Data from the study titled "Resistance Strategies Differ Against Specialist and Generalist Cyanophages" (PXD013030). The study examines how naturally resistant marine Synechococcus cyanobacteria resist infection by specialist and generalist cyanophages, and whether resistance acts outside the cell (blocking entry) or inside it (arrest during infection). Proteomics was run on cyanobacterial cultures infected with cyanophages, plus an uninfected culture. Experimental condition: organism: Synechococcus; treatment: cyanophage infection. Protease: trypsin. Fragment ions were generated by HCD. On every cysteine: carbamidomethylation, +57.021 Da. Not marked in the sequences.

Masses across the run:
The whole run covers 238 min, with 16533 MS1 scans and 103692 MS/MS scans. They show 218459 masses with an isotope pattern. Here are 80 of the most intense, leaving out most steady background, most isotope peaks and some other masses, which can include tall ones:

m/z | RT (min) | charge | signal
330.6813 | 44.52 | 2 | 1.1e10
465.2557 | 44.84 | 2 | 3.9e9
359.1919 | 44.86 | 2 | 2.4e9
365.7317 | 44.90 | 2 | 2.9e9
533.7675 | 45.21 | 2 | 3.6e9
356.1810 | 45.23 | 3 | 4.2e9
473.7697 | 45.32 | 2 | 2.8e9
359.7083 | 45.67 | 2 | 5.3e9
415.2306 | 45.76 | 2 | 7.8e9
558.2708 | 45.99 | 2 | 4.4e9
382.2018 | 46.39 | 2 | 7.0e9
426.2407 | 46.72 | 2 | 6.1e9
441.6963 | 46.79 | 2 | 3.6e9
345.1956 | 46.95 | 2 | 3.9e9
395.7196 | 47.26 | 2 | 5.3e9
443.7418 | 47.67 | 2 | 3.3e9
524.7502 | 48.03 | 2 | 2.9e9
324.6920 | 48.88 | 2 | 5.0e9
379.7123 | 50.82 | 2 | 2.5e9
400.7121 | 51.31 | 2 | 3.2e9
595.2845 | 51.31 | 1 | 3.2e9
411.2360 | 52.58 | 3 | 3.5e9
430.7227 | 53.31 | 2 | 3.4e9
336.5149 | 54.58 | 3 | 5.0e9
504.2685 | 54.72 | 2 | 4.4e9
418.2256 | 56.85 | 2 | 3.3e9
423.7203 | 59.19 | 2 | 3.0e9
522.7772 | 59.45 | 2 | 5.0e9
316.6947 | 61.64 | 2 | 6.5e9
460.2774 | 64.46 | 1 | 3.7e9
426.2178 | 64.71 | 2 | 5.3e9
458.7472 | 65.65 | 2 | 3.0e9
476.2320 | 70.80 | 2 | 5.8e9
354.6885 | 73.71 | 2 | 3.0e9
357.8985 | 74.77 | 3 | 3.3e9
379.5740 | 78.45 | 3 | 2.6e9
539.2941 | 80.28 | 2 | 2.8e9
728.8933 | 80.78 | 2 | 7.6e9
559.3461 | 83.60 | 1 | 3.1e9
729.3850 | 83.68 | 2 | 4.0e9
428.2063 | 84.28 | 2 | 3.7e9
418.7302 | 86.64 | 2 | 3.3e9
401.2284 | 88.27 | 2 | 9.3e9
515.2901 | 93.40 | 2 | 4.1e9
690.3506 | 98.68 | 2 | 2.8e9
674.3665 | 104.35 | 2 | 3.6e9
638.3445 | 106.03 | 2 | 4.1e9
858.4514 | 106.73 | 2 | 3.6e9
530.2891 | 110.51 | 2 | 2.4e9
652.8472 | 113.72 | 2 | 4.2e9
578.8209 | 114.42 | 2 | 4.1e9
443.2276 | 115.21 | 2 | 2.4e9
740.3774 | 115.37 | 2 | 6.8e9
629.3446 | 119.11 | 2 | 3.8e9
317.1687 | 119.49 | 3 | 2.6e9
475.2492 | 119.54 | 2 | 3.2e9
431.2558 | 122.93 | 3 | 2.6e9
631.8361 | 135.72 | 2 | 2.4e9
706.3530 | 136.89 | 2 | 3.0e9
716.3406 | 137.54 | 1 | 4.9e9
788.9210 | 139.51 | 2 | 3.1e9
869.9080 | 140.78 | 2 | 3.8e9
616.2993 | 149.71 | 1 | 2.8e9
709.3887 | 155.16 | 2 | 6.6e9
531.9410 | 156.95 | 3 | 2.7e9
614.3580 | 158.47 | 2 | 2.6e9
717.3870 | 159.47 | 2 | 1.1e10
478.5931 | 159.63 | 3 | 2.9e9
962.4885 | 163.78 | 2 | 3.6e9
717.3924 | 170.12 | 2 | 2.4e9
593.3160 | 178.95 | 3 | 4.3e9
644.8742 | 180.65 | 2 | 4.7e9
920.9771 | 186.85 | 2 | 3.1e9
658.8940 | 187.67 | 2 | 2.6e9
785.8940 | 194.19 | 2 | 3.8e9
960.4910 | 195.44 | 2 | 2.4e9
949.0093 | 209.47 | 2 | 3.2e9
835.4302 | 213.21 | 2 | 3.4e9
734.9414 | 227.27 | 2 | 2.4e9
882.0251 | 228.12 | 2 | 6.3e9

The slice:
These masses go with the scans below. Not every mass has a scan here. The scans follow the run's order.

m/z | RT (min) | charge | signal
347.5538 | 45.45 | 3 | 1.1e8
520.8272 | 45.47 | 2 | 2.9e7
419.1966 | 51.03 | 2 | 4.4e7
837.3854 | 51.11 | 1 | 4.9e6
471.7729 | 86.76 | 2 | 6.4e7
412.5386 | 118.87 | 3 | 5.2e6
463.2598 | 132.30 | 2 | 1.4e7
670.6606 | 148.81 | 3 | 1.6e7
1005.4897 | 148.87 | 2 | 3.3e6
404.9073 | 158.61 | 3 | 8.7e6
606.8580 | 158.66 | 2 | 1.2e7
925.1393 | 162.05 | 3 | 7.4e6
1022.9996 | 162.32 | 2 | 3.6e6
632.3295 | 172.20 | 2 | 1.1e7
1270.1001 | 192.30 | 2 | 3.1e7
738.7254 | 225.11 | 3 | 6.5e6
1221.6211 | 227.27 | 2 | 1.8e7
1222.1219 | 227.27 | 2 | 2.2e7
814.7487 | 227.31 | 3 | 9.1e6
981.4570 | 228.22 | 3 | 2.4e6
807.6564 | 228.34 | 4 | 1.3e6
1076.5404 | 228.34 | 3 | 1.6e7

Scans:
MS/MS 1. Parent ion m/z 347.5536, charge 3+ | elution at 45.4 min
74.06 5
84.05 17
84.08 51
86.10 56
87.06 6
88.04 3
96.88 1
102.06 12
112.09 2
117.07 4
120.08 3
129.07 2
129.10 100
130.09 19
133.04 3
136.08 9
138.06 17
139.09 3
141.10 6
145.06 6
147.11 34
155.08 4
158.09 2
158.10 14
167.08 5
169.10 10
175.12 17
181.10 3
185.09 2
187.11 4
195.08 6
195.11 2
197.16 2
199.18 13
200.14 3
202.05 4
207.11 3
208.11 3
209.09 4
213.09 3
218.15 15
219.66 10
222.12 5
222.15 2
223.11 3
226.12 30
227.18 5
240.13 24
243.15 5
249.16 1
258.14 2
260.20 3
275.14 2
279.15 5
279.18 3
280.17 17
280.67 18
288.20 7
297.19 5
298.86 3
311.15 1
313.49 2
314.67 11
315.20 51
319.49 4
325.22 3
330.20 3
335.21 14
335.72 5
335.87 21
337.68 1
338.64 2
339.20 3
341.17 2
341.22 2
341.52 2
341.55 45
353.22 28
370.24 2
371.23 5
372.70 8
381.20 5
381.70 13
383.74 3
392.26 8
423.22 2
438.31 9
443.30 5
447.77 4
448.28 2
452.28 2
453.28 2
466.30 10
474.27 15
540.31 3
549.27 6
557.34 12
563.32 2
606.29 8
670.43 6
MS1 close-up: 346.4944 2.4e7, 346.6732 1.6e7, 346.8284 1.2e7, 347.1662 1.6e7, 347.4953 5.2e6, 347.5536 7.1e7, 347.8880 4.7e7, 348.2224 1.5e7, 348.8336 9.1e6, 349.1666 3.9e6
Interpreted peaks: 147.11 y1 +K, 74.06 y1^2, 218.15 y2 +A, 315.20 y3 +P, 158.10 y3^2, 443.30 y4 +K, 222.15 y4^2, 557.34 y5 +N, 279.18 y5^2, 670.43 y6 +I, 335.72 y6^2, 392.26 y7^2 +L, 258.14 b2 +EK, 371.23 b3 +L, 447.77 b8^2, 129.10 y1-18, 130.09 y1-17, 200.14 y2-18, 297.19 y3-18, 540.31 y5-17, 383.74 y7-17^2, 240.13 b2-18, 353.22 b3-18, 466.30 b4-18, 102.06 a1, 341.55 precursor-18^3, 341.22 int(LIN), 453.28 int(INKP), 84.05 imm E-18, 84.08 imm K-17, 86.10 imm L/I, 87.06 imm N
Best candidate: EKLINKPAK
Match probability: 99%
Other candidates: -

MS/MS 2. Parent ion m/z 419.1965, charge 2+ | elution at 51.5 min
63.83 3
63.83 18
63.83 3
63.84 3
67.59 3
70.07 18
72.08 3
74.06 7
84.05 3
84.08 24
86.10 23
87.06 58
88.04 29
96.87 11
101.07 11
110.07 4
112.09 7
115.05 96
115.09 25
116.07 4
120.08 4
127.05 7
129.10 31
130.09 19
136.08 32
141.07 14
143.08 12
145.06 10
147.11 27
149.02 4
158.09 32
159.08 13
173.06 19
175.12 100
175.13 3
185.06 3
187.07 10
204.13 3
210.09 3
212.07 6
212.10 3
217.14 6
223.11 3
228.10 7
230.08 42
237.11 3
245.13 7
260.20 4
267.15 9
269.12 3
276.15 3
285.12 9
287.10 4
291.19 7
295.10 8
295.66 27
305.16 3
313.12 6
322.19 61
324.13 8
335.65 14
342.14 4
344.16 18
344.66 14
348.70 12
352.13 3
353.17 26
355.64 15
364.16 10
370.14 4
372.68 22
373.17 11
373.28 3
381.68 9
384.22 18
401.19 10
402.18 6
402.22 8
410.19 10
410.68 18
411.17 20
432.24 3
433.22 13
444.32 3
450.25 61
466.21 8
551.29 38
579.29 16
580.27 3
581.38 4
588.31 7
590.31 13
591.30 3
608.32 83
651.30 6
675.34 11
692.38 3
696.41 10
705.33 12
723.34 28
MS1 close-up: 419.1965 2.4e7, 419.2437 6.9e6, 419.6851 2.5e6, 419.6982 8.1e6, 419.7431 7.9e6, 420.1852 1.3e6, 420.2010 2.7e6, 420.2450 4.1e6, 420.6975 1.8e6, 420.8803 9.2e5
Interpreted peaks: 175.12 y1 +R, 322.19 y2 +F, 450.25 y3 +Q, 551.29 y4 +T, 276.15 y4^2, 608.32 y5 +G, 723.34 y6 +N(+0.98), 115.05 b2 +GG, 230.08 b3 +N(+0.98), 287.10 b4 +G, 158.09 y1-17, 305.16 y2-17, 432.24 y3-18, 433.22 y3-17, 267.15 y4-18^2, 590.31 y5-18, 295.66 y5-18^2, 705.33 y6-18, 353.17 y6-18^2, 381.68 y7-18^2, 212.07 b3-18, 370.14 b5-18, 87.06 a2, 410.19 precursor-18^2, 410.68 precursor-17^2, 141.07 int(GT-18), 145.06 int(GN(+0.98)-28), 159.08 int(GT), 173.06 int(GN(+0.98)), 74.06 imm T, 84.05 imm Q-17, 101.07 imm Q, 112.09 imm R-17, 120.08 imm F
Best candidate: GGN(+0.98)GTQFR
Match probability: 99%
Other candidates: -

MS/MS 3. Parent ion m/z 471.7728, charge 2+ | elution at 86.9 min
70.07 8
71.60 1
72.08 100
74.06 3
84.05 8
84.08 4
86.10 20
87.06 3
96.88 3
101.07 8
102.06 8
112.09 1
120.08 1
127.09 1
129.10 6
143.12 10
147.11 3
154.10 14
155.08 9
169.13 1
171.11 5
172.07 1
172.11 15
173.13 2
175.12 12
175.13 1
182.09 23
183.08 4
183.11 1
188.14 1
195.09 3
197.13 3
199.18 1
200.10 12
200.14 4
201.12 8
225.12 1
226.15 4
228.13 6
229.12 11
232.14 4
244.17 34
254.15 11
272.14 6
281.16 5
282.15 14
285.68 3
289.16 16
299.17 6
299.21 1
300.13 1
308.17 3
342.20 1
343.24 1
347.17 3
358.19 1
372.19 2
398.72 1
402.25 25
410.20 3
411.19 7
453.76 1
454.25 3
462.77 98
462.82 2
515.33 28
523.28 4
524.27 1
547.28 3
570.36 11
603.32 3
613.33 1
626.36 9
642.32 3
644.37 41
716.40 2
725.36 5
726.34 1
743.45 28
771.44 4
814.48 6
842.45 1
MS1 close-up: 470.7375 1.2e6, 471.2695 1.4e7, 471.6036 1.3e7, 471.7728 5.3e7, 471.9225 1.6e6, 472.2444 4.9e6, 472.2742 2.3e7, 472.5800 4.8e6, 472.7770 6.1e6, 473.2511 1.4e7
Interpreted peaks: 175.12 y1 +R, 644.37 y5, 814.48 y7 +AV, 200.10 b2 +QA, 299.17 b3 +V, 626.36 y5-18, 182.09 b2-18, 183.08 b2-17, 281.16 b3-18, 282.15 b3-17, 101.07 a1, 172.11 a2, 462.77 precursor-18^2, 143.12 int(AV-28), 171.11 int(AV), 201.12 int(LD-28), 229.12 int(LD), 72.08 imm V, 84.05 imm Q-17, 86.10 imm L/I, 112.09 imm R-17
Best candidate: QAVLDQLR
Match probability: 75%
Other candidates: another sequence or form [25%]

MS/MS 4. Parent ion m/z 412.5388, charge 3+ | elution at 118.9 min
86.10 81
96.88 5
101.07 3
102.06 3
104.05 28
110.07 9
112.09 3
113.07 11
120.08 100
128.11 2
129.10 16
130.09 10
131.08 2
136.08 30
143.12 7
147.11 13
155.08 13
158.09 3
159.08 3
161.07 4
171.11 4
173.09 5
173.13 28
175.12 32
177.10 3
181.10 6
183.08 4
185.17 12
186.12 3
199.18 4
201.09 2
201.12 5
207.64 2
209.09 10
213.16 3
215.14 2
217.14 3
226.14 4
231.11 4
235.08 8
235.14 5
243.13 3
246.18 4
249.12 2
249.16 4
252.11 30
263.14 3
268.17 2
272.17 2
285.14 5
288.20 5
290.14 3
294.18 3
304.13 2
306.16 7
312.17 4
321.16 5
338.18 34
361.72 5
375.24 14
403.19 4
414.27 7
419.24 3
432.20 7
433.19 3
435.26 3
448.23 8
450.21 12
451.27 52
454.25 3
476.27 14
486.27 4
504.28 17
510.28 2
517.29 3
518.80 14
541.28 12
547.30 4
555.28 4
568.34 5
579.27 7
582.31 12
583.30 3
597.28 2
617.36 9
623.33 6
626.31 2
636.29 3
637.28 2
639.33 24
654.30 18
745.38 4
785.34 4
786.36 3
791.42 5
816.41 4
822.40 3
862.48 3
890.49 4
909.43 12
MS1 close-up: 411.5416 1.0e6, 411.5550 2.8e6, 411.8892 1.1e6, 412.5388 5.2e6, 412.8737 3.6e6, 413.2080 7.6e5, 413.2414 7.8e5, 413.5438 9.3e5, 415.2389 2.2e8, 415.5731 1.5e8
Interpreted peaks: 175.12 y1 +R, 338.18 y2 +Y, 451.27 y3 +L, 226.14 y3^2, 582.31 y4 +M, 639.33 y5 +G, 252.11 b2 +NH, 450.21 b4 +PT, 597.28 b5 +F, 654.30 b6 +G, 785.34 b7 +M, 158.09 y1-17, 321.16 y2-17, 235.08 b2-17, 432.20 b4-18, 579.27 b5-18, 290.14 b5-18^2, 636.29 b6-18, 637.28 b6-17, 626.31 a6, 231.11 int(TF-18), 249.12 int(TF), 86.10 imm L/I, 104.05 imm M, 110.07 imm H, 112.09 imm R-17, 120.08 imm F, 136.08 imm Y
Best candidate: NHPTFGMLYR
Match probability: 99%
Other candidates: -

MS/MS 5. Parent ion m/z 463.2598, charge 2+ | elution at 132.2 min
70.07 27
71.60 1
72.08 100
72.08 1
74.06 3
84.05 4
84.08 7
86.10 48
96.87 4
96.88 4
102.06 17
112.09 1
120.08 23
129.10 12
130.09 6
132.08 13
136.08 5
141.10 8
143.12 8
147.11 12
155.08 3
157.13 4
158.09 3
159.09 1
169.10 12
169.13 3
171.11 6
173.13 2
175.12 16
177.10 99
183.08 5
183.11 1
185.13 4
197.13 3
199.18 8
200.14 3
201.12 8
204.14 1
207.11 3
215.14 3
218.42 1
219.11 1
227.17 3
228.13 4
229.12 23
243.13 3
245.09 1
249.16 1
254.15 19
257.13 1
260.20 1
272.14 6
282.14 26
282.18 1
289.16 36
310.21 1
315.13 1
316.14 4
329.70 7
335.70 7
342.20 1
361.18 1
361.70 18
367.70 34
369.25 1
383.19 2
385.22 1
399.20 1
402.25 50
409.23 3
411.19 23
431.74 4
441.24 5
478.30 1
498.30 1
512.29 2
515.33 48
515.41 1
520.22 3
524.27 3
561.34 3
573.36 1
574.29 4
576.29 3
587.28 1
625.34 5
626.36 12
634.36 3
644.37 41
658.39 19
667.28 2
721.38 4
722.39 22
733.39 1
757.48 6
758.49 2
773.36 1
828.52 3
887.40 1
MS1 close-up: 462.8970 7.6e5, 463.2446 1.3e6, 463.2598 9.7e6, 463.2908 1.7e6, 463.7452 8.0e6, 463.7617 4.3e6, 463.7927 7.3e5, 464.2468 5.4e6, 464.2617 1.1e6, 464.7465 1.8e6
Interpreted peaks: 175.12 y1 +R, 644.37 y5, 183.08 b2 +(-17.03)-QA, 282.14 b3 +V, 158.09 y1-17, 626.36 y5-18, 733.39 b7-18, 84.05 a1, 155.08 a2, 254.15 a3, 72.08 imm V, 86.10 imm L/I, 112.09 imm R-17
Best candidate: (-17.03)-QAVLDQLR
Match probability: 65%
Other candidates: another sequence or form [35%]

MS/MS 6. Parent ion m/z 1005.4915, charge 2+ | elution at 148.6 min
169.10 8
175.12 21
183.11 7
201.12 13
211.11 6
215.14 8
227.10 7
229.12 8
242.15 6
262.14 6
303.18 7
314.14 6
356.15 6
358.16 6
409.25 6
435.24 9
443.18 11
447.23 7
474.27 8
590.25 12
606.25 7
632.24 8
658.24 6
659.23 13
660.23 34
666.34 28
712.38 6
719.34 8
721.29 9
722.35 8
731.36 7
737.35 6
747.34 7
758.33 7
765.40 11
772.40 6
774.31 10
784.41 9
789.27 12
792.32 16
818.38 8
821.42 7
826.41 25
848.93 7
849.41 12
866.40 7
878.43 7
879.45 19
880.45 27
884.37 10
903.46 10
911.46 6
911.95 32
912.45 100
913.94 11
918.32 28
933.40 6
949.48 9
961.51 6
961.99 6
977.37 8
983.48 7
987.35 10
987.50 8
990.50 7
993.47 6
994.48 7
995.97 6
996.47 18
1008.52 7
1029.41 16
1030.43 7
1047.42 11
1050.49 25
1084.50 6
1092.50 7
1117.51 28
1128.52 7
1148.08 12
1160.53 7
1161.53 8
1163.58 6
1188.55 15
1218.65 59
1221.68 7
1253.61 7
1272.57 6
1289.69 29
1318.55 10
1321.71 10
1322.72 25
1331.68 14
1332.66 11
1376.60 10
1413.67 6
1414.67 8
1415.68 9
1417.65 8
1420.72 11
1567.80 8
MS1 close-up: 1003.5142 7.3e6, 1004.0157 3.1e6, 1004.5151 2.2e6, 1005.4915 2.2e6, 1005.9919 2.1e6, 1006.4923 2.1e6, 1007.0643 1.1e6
Interpreted peaks: 175.12 y1 +R, 435.24 y3 +PY, 765.40 y7, 1008.52 y9 +KD, 1218.65 y11 +PL, 1289.69 y12 +A, 1420.72 y13 +M, 1567.80 y14 +F, 784.41 y14^2, 848.93 y15^2 +E, 961.99 y17^2 +PE, 314.14 b3 +SPE, 443.18 b4 +E, 590.25 b5 +F, 721.29 b6 +M, 792.32 b7 +A, 1417.65 b13, 990.50 y9-18, 774.31 b7-18, 996.47 precursor-18^2, 356.15 int(PEE)
Best candidate: SPEEFMAPLKDTASAPYR
Match probability: 99%
Other candidates: -

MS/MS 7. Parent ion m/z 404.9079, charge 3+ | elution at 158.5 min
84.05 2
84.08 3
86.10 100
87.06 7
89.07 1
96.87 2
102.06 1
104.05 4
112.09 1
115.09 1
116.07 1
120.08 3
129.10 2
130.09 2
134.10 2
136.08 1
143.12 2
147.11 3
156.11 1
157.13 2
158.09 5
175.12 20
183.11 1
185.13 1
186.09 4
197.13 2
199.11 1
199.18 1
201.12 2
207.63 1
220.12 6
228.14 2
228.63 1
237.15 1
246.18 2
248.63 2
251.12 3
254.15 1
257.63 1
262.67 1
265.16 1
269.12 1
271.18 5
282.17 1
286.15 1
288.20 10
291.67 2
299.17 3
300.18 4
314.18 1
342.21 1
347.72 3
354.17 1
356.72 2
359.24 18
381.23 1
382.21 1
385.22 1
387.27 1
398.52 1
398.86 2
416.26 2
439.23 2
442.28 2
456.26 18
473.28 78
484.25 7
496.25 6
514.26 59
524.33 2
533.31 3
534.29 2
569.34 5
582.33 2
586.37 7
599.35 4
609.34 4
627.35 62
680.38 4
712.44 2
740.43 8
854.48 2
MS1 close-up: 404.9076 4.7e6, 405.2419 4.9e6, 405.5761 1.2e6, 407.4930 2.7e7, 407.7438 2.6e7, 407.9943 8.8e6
Interpreted peaks: 175.12 y1 +R, 288.20 y2 +L, 359.24 y3 +A, 473.28 y4 +N, 237.15 y4^2, 586.37 y5 +L, 286.15 b2 +ER, 514.26 b4 +LD, 257.63 b4^2, 627.35 b5 +L, 314.18 b5^2, 740.43 b6 +L, 854.48 b7 +N, 158.09 y1-17, 271.18 y2-17, 342.21 y3-17, 456.26 y4-17, 228.63 y4-17^2, 569.34 y5-17, 269.12 b2-17, 381.23 b3-18, 382.21 b3-17, 496.25 b4-18, 248.63 b4-18^2, 609.34 b5-18, 102.06 a1, 599.35 a5, 712.44 a6, 157.13 int(AL-28), 185.13 int(AL), 186.09 int(NA), 228.14 int(LN), 299.17 int(LNA), 385.22 int(RLD), 84.05 imm E-18, 86.10 imm L/I, 87.06 imm N, 112.09 imm R-17
Best candidate: ERLDLLNALR
Match probability: 99%
Other candidates: -

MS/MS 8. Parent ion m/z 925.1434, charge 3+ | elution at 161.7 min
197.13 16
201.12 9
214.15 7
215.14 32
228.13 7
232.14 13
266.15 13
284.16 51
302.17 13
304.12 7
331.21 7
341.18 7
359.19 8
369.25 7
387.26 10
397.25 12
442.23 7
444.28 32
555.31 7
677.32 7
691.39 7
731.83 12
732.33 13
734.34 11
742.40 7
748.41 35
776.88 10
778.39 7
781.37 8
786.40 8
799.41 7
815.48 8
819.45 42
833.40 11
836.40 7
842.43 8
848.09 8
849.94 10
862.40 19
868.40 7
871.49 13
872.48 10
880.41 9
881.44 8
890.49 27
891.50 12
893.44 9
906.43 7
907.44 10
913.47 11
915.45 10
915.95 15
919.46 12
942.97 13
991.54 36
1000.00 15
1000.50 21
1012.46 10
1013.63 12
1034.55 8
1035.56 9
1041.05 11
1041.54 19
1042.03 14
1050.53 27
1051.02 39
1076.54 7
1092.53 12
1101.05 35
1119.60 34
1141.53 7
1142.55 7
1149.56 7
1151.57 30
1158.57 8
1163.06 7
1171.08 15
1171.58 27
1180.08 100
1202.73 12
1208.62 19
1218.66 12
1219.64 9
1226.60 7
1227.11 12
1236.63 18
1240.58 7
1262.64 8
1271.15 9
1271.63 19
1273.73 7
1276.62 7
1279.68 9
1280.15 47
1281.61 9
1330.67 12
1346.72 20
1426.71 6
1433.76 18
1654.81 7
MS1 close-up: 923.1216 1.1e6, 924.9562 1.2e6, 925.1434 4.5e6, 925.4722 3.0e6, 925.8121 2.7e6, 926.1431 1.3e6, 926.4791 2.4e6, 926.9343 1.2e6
Interpreted peaks: 232.14 y2 +GR, 331.21 y3 +V, 691.39 y6 +NFV, 748.41 y7 +G, 819.45 y8 +A, 890.49 y9 +A, 991.54 y10 +T, 1119.60 y11 +Q, 1218.66 y12 +V, 1346.72 y14 +GA, 742.40 y15^2 +H, 799.41 y16^2 +N, 849.94 y17^2 +T, 942.97 y18^2 +W, 1000.00 y19^2 +N, 1050.53 y20^2 +T, 1101.05 y21^2 +T, 1151.57 y22^2 +T, 1180.08 y23^2 +G, 1236.63 y24^2 +L, 1280.15 y25^2 +S, 1330.67 y26^2 +T, 215.14 b2 +IT, 302.17 b3 +S, 778.39 b15^2, 1654.81 b16 +V, 1271.63 b25^2, 1092.53 y21-17^2, 1171.08 y23-18^2, 1171.58 y23-17^2, 1271.15 y25-18^2, 197.13 b2-18, 284.16 b3-18, 397.25 b4-18, 555.31 b6-18, 1158.57 b11-18, 734.34 b14-17^2, 1262.64 b25-18^2, 919.46 precursor-17^3, 201.12 int(SL), 228.13 int(VQ), 359.19 int(TSLG), 1000.50 y19^2 M+1, 1051.02 y20^2 M+1
Best candidate: ITSLGTTTNWTNHGAVQTAAGNFVVGR
Match probability: 99%
Other candidates: -

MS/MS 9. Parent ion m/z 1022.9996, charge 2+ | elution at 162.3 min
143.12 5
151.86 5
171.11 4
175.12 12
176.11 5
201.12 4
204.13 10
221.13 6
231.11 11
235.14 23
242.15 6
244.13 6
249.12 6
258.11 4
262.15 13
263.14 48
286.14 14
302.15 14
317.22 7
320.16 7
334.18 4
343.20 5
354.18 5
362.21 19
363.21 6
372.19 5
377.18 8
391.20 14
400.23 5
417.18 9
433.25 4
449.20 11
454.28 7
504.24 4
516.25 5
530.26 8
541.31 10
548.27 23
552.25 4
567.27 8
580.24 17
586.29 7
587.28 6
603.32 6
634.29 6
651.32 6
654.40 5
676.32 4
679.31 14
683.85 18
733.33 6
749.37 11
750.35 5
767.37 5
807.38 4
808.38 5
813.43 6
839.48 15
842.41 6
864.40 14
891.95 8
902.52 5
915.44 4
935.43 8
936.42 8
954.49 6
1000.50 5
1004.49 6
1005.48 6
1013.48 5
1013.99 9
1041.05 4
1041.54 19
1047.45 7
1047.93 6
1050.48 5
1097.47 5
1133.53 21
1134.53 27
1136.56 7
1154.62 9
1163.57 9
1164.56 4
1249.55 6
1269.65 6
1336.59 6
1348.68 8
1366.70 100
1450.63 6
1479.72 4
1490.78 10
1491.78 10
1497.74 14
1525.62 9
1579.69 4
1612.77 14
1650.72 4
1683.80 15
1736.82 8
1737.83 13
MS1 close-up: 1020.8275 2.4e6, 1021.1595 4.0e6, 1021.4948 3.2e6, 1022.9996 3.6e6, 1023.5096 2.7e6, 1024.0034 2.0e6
Interpreted peaks: 204.13 y2 +GK, 317.22 y3 +I, 454.28 y4 +H, 541.31 y5 +S, 839.48 y8 +GQL, 954.49 y9 +D, 1041.54 y10 +S, 1154.62 y11 +L, 1269.65 y12 +D, 1366.70 y13 +P, 683.85 y13^2, 1497.74 y14 +M, 749.37 y14^2, 1612.77 y15 +D, 1683.80 y16 +A, 842.41 y16^2, 891.95 y17^2 +V, 263.14 b2 +VY, 362.21 b3 +V, 433.25 b4 +A, 548.27 b5 +D, 679.31 b6 +M, 1004.49 b9 +PDL, 1348.68 y13-18, 1479.72 y14-18, 530.26 b5-18, 235.14 a2, 651.32 a6, 143.12 int(VA-28), 171.11 int(VA), 201.12 int(LS), 242.15 int(QL), 286.14 int(VAD), 334.18 int(YVA), 417.18 int(VADM), 449.20 int(YVAD)
Best candidate: VYVADMPDLSDGQLSHIGK
Match probability: 90%
Other candidates: -

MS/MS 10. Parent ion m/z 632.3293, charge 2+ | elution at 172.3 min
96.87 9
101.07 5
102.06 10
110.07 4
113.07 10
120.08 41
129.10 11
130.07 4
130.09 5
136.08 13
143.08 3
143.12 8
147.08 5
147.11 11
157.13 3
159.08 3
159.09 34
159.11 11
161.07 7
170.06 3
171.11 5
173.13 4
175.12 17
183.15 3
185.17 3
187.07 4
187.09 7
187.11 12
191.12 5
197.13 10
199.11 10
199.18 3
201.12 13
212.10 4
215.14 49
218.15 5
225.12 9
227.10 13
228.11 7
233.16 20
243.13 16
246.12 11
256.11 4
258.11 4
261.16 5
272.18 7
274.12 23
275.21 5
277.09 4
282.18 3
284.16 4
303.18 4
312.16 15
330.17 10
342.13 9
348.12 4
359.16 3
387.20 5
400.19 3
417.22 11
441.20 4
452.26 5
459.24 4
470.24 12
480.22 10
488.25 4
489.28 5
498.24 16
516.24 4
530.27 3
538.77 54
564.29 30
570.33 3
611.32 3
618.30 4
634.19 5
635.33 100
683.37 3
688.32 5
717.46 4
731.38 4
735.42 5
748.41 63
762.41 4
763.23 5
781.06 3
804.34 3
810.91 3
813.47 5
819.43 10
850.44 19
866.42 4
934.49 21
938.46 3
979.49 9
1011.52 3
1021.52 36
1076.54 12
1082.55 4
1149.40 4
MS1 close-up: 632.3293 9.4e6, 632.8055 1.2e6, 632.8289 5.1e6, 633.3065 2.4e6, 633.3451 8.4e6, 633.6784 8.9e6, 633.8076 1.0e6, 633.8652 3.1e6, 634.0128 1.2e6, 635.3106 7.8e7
Interpreted peaks: 175.12 y1 +R, 303.18 y2 +Q, 417.22 y3 +N, 564.29 y4 +F, 635.33 y5 +A, 748.41 y6 +I, 934.49 y7 +W, 1021.52 y8 +S, 243.13 b2 +EL, 330.17 b3 +S, 516.24 b4 +W, 400.19 y3-17, 618.30 y5-17, 731.38 y6-17, 459.24 y7-17^2, 225.12 b2-18, 312.16 b3-18, 498.24 b4-18, 611.32 b5-18, 102.06 a1, 215.14 a2, 488.25 a4, 173.13 int(LS-28), 201.12 int(LS), 246.12 int(SW-28), 256.11 int(SW-18), 274.12 int(SW), 387.20 int(LSW), 101.07 imm Q, 120.08 imm F, 159.09 imm W
Best candidate: ELSWIAFNQR
Match probability: 98%
Other candidates: -

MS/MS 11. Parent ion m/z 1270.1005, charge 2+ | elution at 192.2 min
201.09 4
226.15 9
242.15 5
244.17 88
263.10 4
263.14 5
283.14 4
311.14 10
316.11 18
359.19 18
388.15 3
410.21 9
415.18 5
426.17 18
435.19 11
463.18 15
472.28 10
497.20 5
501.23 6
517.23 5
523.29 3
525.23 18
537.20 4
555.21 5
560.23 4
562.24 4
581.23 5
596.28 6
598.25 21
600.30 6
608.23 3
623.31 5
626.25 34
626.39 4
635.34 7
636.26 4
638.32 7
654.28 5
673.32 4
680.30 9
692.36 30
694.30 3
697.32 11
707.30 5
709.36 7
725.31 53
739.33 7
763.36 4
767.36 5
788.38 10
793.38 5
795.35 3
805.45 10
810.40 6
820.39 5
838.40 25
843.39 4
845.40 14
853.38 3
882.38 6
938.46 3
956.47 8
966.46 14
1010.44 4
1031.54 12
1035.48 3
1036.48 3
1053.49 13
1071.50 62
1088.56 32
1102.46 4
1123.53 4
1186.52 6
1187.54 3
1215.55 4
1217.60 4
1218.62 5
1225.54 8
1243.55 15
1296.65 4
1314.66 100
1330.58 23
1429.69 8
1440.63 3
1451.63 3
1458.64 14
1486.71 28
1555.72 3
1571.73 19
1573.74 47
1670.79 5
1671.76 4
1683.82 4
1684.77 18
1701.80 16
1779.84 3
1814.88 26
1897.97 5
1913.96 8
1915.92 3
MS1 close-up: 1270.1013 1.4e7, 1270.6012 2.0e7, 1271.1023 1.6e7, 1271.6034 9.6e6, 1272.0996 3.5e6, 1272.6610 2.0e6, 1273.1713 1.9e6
Interpreted peaks: 244.17 y2 +PK, 359.19 y3 +D, 472.28 y4 +I, 635.34 y5 +Y, 692.36 y6 +G, 805.45 y7 +L, 1031.54 y9 +PE, 1088.56 y10 +G, 1217.60 y11 +E, 1314.66 y12 +P, 1429.69 y13 +D, 1486.71 y14 +G, 1573.74 y15 +S, 1701.80 y16 +Q, 1814.88 y17 +L, 1913.96 y18 +V, 201.09 b2 +AE, 316.11 b3 +D, 463.18 b4 +F, 626.25 b5 +Y, 725.31 b6 +V, 838.40 b7 +L, 966.46 b8 +Q, 1053.49 b9 +S, 1225.54 b11 +GD, 1451.63 b13 +PE, 226.15 y2-18, 600.30 y11-18^2, 1296.65 y12-18, 1555.72 y15-18, 1684.77 y16-17, 608.23 b5-18, 707.30 b6-18, 820.39 b7-18, 1035.48 b9-18, 435.19 a4, 598.25 a5, 697.32 a6, 810.40 a7, 938.46 a8, 242.15 int(LQ), 263.10 int(DF), 263.14 int(YV), 283.14 int(FY-28), 311.14 int(FY), 388.15 int(QSGD), 410.21 int(FYV), 426.17 int(DFY), 523.29 int(FYVL), 525.23 int(DFYV), 555.21 int(EDFY), 623.31 int(PEGPEL), 1036.48 b9-18 M+1
Best candidate: AEDFYVLQSGDPEGPELGYIDPK
Match probability: 99%
Other candidates: -

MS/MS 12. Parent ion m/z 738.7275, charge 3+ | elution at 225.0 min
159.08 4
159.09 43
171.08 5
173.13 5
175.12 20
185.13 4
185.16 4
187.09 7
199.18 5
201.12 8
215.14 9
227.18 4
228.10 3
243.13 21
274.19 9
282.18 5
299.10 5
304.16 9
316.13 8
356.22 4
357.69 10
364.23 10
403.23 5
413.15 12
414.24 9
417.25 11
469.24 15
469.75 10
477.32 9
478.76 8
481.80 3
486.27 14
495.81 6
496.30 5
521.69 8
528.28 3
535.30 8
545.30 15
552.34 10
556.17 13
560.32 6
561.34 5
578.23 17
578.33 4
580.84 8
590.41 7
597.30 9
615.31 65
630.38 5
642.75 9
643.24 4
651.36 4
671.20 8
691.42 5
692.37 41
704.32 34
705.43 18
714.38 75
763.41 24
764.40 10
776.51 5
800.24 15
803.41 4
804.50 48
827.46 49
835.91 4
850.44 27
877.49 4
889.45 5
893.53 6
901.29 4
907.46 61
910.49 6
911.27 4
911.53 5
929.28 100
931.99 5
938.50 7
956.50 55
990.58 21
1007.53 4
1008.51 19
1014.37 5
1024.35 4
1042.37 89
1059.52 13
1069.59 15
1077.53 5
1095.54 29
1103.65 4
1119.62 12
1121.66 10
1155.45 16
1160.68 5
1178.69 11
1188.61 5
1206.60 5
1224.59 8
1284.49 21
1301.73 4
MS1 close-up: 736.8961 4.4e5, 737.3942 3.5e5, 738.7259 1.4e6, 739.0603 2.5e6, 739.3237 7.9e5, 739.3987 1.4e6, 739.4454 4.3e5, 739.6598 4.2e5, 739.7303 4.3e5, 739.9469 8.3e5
Interpreted peaks: 175.12 y1 +R, 304.16 y2 +E, 417.25 y3 +L, 545.30 y4 +Q, 692.37 y5 +F, 763.41 y6 +A, 850.44 y7 +S, 907.46 y8 +G, 1008.51 y9 +T, 1095.54 y10 +S, 1224.59 y11 +E, 227.18 b2 +LL, 364.23 b3 +H, 477.32 b4 +L, 590.41 b5 +L, 705.43 b6 +D, 804.50 b7 +V, 990.58 b8 +W, 1119.62 b9 +E, 560.32 b9^2, 528.28 y4-17, 889.45 y8-18, 1077.53 y10-18, 199.18 a2, 776.51 a7, 159.09 imm W
Best candidate: LLHLLDVWESTGSAFQLER
Match probability: 99%
Other candidates: -

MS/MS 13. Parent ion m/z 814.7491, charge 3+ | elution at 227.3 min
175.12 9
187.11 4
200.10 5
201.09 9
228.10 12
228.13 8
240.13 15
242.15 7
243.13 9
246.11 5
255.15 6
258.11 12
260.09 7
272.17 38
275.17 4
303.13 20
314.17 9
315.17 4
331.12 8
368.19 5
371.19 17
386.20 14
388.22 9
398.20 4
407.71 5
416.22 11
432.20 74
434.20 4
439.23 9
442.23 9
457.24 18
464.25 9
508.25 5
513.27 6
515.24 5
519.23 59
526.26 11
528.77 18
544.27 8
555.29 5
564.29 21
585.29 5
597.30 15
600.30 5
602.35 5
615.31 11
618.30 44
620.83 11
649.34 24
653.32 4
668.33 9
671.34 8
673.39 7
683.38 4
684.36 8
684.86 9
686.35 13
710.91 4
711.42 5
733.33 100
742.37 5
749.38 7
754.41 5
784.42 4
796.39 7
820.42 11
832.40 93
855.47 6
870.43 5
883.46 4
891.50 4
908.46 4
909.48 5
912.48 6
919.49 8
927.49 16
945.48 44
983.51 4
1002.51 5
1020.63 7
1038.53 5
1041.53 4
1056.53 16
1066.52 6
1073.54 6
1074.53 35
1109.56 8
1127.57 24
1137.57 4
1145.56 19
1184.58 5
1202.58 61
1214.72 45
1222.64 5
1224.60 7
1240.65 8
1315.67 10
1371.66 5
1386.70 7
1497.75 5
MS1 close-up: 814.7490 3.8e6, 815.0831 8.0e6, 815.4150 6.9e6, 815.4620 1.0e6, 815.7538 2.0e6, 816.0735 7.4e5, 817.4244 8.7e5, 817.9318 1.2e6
Interpreted peaks: 175.12 y1 +R, 272.17 y2 +P, 432.20 y3 +C, 519.23 y4 +S, 618.30 y5 +V, 733.33 y6 +D, 832.40 y7 +V, 945.48 y8 +L, 1074.53 y9 +E, 1145.56 y10 +A, 1202.58 y11 +G, 1315.67 y12 +L, 1386.70 y13 +A, 386.20 b4, 457.24 b5 +A, 544.27 b6 +S, 615.31 b7 +A, 686.35 b8 +A, 927.49 b10 +QL, 1056.53 b11 +E, 1127.57 b12 +A, 1240.65 b13 +L, 1497.75 b16 +GAE, 255.15 y2-17, 1184.58 y11-18, 870.43 y16-17^2, 240.13 b3-18, 368.19 b4-18, 439.23 b5-18, 526.26 b6-18, 597.30 b7-18, 668.33 b8-18, 796.39 b9-18, 909.48 b10-18, 1038.53 b11-18, 1109.56 b12-18, 1222.64 b13-18, 187.11 int(SV), 200.10 int(QA), 201.09 int(EA), 228.13 int(VQ), 242.15 int(QL), 243.13 int(LE), 258.11 int(GAE), 314.17 int(LEA), 315.17 int(SVQ), 371.19 int(QLE), 442.23 int(AQLE)
Best candidate: ASVQASAAQLEALGAELVDVSCPR
Match probability: 99%
Other candidates: -
Probable co-eluting peptide: SGDALANPYLAFSAM(+15.99)VM(+15.99)AGLDGIK, charge 3, m/z 815.40; its peaks: 260.09 b3, 331.12 b4, 515.24 b6, 602.35 y6, 673.39 y7, 820.42 y8, 919.49 y9, 1066.52 y10, 1137.57 y11, 1224.60 y12, 1371.66 y13

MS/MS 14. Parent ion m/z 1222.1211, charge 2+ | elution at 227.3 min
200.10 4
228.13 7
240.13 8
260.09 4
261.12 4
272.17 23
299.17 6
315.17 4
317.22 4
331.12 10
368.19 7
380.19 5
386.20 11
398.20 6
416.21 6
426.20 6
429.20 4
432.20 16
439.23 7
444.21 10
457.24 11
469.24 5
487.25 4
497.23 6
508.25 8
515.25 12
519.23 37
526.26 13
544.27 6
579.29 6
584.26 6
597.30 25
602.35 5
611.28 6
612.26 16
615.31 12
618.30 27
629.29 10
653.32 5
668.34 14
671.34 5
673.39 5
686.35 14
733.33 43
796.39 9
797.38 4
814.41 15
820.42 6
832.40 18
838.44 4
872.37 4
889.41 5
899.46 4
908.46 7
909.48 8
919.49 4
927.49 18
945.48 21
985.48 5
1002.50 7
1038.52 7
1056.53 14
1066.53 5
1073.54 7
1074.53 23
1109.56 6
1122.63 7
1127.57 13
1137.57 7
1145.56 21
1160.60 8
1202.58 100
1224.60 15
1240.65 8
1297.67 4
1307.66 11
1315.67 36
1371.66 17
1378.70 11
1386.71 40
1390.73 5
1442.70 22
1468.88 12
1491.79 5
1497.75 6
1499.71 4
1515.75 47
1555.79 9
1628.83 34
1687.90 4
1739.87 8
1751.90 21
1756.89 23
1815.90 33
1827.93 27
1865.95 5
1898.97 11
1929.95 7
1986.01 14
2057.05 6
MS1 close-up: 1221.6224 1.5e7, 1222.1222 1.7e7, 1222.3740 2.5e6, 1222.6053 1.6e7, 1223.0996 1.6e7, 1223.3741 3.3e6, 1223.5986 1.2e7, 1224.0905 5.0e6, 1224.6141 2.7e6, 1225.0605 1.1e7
Interpreted peaks: 272.17 y2 +PR, 432.20 y3 +C, 519.23 y4 +S, 618.30 y5 +V, 733.33 y6 +D, 832.40 y7 +V, 945.48 y8 +L, 1074.53 y9 +E, 1145.56 y10 +A, 1202.58 y11 +G, 1315.67 y12 +L, 1386.71 y13 +A, 1515.75 y14 +E, 1628.83 y15 +L, 1756.89 y16 +Q, 1827.93 y17 +A, 1898.97 y18 +A, 1986.01 y19 +S, 2057.05 y20 +A, 386.20 b4, 457.24 b5 +A, 544.27 b6 +S, 615.31 b7 +A, 686.35 b8 +A, 814.41 b9 +Q, 927.49 b10 +L, 1056.53 b11 +E, 1127.57 b12 +A, 1240.65 b13 +L, 1297.67 b14 +G, 1497.75 b16 +AE, 1739.87 y16-17, 240.13 b3-18, 368.19 b4-18, 439.23 b5-18, 526.26 b6-18, 597.30 b7-18, 668.34 b8-18, 796.39 b9-18, 797.38 b9-17, 909.48 b10-18, 1038.52 b11-18, 1109.56 b12-18, 200.10 int(QA), 228.13 int(VQ), 299.17 int(VQA), 315.17 int(SVQ)
Best candidate: ASVQASAAQLEALGAELVDVSCPR at M+1
Match probability: 99%
Other candidates: -

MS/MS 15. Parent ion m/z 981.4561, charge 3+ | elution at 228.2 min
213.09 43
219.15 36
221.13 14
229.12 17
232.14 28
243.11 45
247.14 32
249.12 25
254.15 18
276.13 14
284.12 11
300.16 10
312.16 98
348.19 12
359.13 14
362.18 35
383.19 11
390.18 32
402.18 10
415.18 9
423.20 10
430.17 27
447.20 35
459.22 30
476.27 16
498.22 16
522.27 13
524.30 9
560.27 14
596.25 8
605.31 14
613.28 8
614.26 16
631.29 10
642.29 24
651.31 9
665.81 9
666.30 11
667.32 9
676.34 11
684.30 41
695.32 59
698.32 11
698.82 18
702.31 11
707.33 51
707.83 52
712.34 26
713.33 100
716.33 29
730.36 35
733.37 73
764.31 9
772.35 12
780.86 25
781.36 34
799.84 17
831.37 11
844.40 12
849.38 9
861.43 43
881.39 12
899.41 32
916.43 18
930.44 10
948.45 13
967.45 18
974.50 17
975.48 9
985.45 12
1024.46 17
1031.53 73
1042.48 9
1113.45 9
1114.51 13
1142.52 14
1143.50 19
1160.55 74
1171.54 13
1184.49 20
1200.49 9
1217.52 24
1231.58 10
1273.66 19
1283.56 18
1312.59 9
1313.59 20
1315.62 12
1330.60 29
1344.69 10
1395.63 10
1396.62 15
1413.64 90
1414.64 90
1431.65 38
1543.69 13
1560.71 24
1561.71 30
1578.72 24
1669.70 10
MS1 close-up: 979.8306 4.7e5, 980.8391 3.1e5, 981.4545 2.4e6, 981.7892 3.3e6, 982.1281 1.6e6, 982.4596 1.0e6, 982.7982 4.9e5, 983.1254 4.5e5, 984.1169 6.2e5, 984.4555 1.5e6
Interpreted peaks: 232.14 y2 +GR, 476.27 y4 +LM, 605.31 y5 +E, 676.34 y6 +A, 733.37 y7 +G, 861.43 y8 +Q, 974.50 y9 +L, 1031.53 y10 +G, 1273.66 y12 +IE, 1344.69 y13 +A, 276.13 b3 +GFA, 423.20 b4 +F, 522.27 b5 +V, 651.31 b6 +E, 1113.45 b10, 1184.49 b11 +A, 1283.56 b12 +V, 1669.70 b16, 844.40 y8-17, 300.16 int(EAV), 415.18 int(DEAV)
Best candidate: GFAFVEM(+15.99)ADEAVEDAAIEGLQGAELMGR
Match probability: 99%
Other candidates: -

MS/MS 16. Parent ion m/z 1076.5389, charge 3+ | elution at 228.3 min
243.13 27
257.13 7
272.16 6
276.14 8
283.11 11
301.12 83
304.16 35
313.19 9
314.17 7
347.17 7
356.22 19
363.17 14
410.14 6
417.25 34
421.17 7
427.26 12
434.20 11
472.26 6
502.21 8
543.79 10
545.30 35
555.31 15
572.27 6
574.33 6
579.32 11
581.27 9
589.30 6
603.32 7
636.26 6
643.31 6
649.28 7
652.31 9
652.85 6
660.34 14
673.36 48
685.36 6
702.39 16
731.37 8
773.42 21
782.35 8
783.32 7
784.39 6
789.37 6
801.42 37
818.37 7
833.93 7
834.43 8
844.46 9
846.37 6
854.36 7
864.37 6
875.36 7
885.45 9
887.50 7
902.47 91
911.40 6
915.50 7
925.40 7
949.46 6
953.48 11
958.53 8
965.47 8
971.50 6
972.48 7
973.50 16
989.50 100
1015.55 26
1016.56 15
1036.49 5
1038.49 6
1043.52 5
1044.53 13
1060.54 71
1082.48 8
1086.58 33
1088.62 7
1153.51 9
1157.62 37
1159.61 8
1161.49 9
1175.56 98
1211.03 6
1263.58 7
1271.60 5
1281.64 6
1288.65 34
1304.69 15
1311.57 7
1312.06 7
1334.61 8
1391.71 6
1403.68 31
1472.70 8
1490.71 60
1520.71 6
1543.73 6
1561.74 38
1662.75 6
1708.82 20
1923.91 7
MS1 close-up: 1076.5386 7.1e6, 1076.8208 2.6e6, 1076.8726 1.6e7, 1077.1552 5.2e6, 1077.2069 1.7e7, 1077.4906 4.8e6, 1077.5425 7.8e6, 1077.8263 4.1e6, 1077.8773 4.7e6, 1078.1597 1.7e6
Interpreted peaks: 304.16 y2 +ER, 417.25 y3 +L, 545.30 y4 +Q, 673.36 y5 +Q, 801.42 y6 +Q, 989.50 y8 +ST, 1060.54 y9 +A, 1175.56 y10 +D, 1288.65 y11 +L, 1403.68 y12 +D, 1490.71 y13 +S, 1561.74 y14 +A, 1708.82 y15 +F, 1923.91 y17 +SQ, 243.13 b2 +LE, 356.22 b3 +L, 427.26 b4 +A, 555.31 b5 +Q, 702.39 b6 +F, 773.42 b7 +A, 902.47 b8 +E, 1015.55 b9 +L, 1086.58 b10 +A, 1157.62 b11 +A, 1304.69 b12 +F, 784.39 y6-17, 971.50 y8-18, 972.48 y8-17, 1043.52 y9-17, 1472.70 y13-18, 1543.73 y14-18, 685.36 b6-17, 257.13 int(QQ), 276.14 int(QF), 313.19 int(LAQ), 314.17 int(ELA), 347.17 int(AQF), 363.17 int(FSQ), 421.17 int(FASD), 434.20 int(AFSQ)
Best candidate: LELAQFAELAAFSQFASDLDASTQQQLER
Match probability: 99%
Other candidates: -

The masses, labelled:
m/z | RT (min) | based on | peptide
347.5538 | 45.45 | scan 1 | EKLINKPAK
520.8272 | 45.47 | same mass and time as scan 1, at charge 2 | EKLINKPAK
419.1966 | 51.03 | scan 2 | GGN(+0.98)GTQFR
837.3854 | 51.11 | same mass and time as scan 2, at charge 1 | GGN(+0.98)GTQFR
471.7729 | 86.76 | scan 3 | QAVLDQLR (uncertain)
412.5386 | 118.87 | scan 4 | NHPTFGMLYR
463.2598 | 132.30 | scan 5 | (-17.03)-QAVLDQLR (uncertain)
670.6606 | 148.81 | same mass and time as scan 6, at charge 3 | SPEEFMAPLKDTASAPYR
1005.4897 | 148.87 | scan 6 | SPEEFMAPLKDTASAPYR
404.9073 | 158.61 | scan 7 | ERLDLLNALR
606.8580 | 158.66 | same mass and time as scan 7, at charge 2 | ERLDLLNALR
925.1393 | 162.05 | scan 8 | ITSLGTTTNWTNHGAVQTAAGNFVVGR
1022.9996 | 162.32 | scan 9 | VYVADMPDLSDGQLSHIGK
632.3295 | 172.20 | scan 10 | ELSWIAFNQR
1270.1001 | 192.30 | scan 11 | AEDFYVLQSGDPEGPELGYIDPK
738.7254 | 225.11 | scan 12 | LLHLLDVWESTGSAFQLER
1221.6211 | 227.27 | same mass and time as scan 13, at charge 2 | ASVQASAAQLEALGAELVDVSCPR
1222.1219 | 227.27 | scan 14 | ASVQASAAQLEALGAELVDVSCPR at M+1
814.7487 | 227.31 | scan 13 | ASVQASAAQLEALGAELVDVSCPR
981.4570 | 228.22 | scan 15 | GFAFVEM(+15.99)ADEAVEDAAIEGLQGAELMGR
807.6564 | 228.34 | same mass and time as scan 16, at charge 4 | LELAQFAELAAFSQFASDLDASTQQQLER
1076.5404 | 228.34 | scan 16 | LELAQFAELAAFSQFASDLDASTQQQLER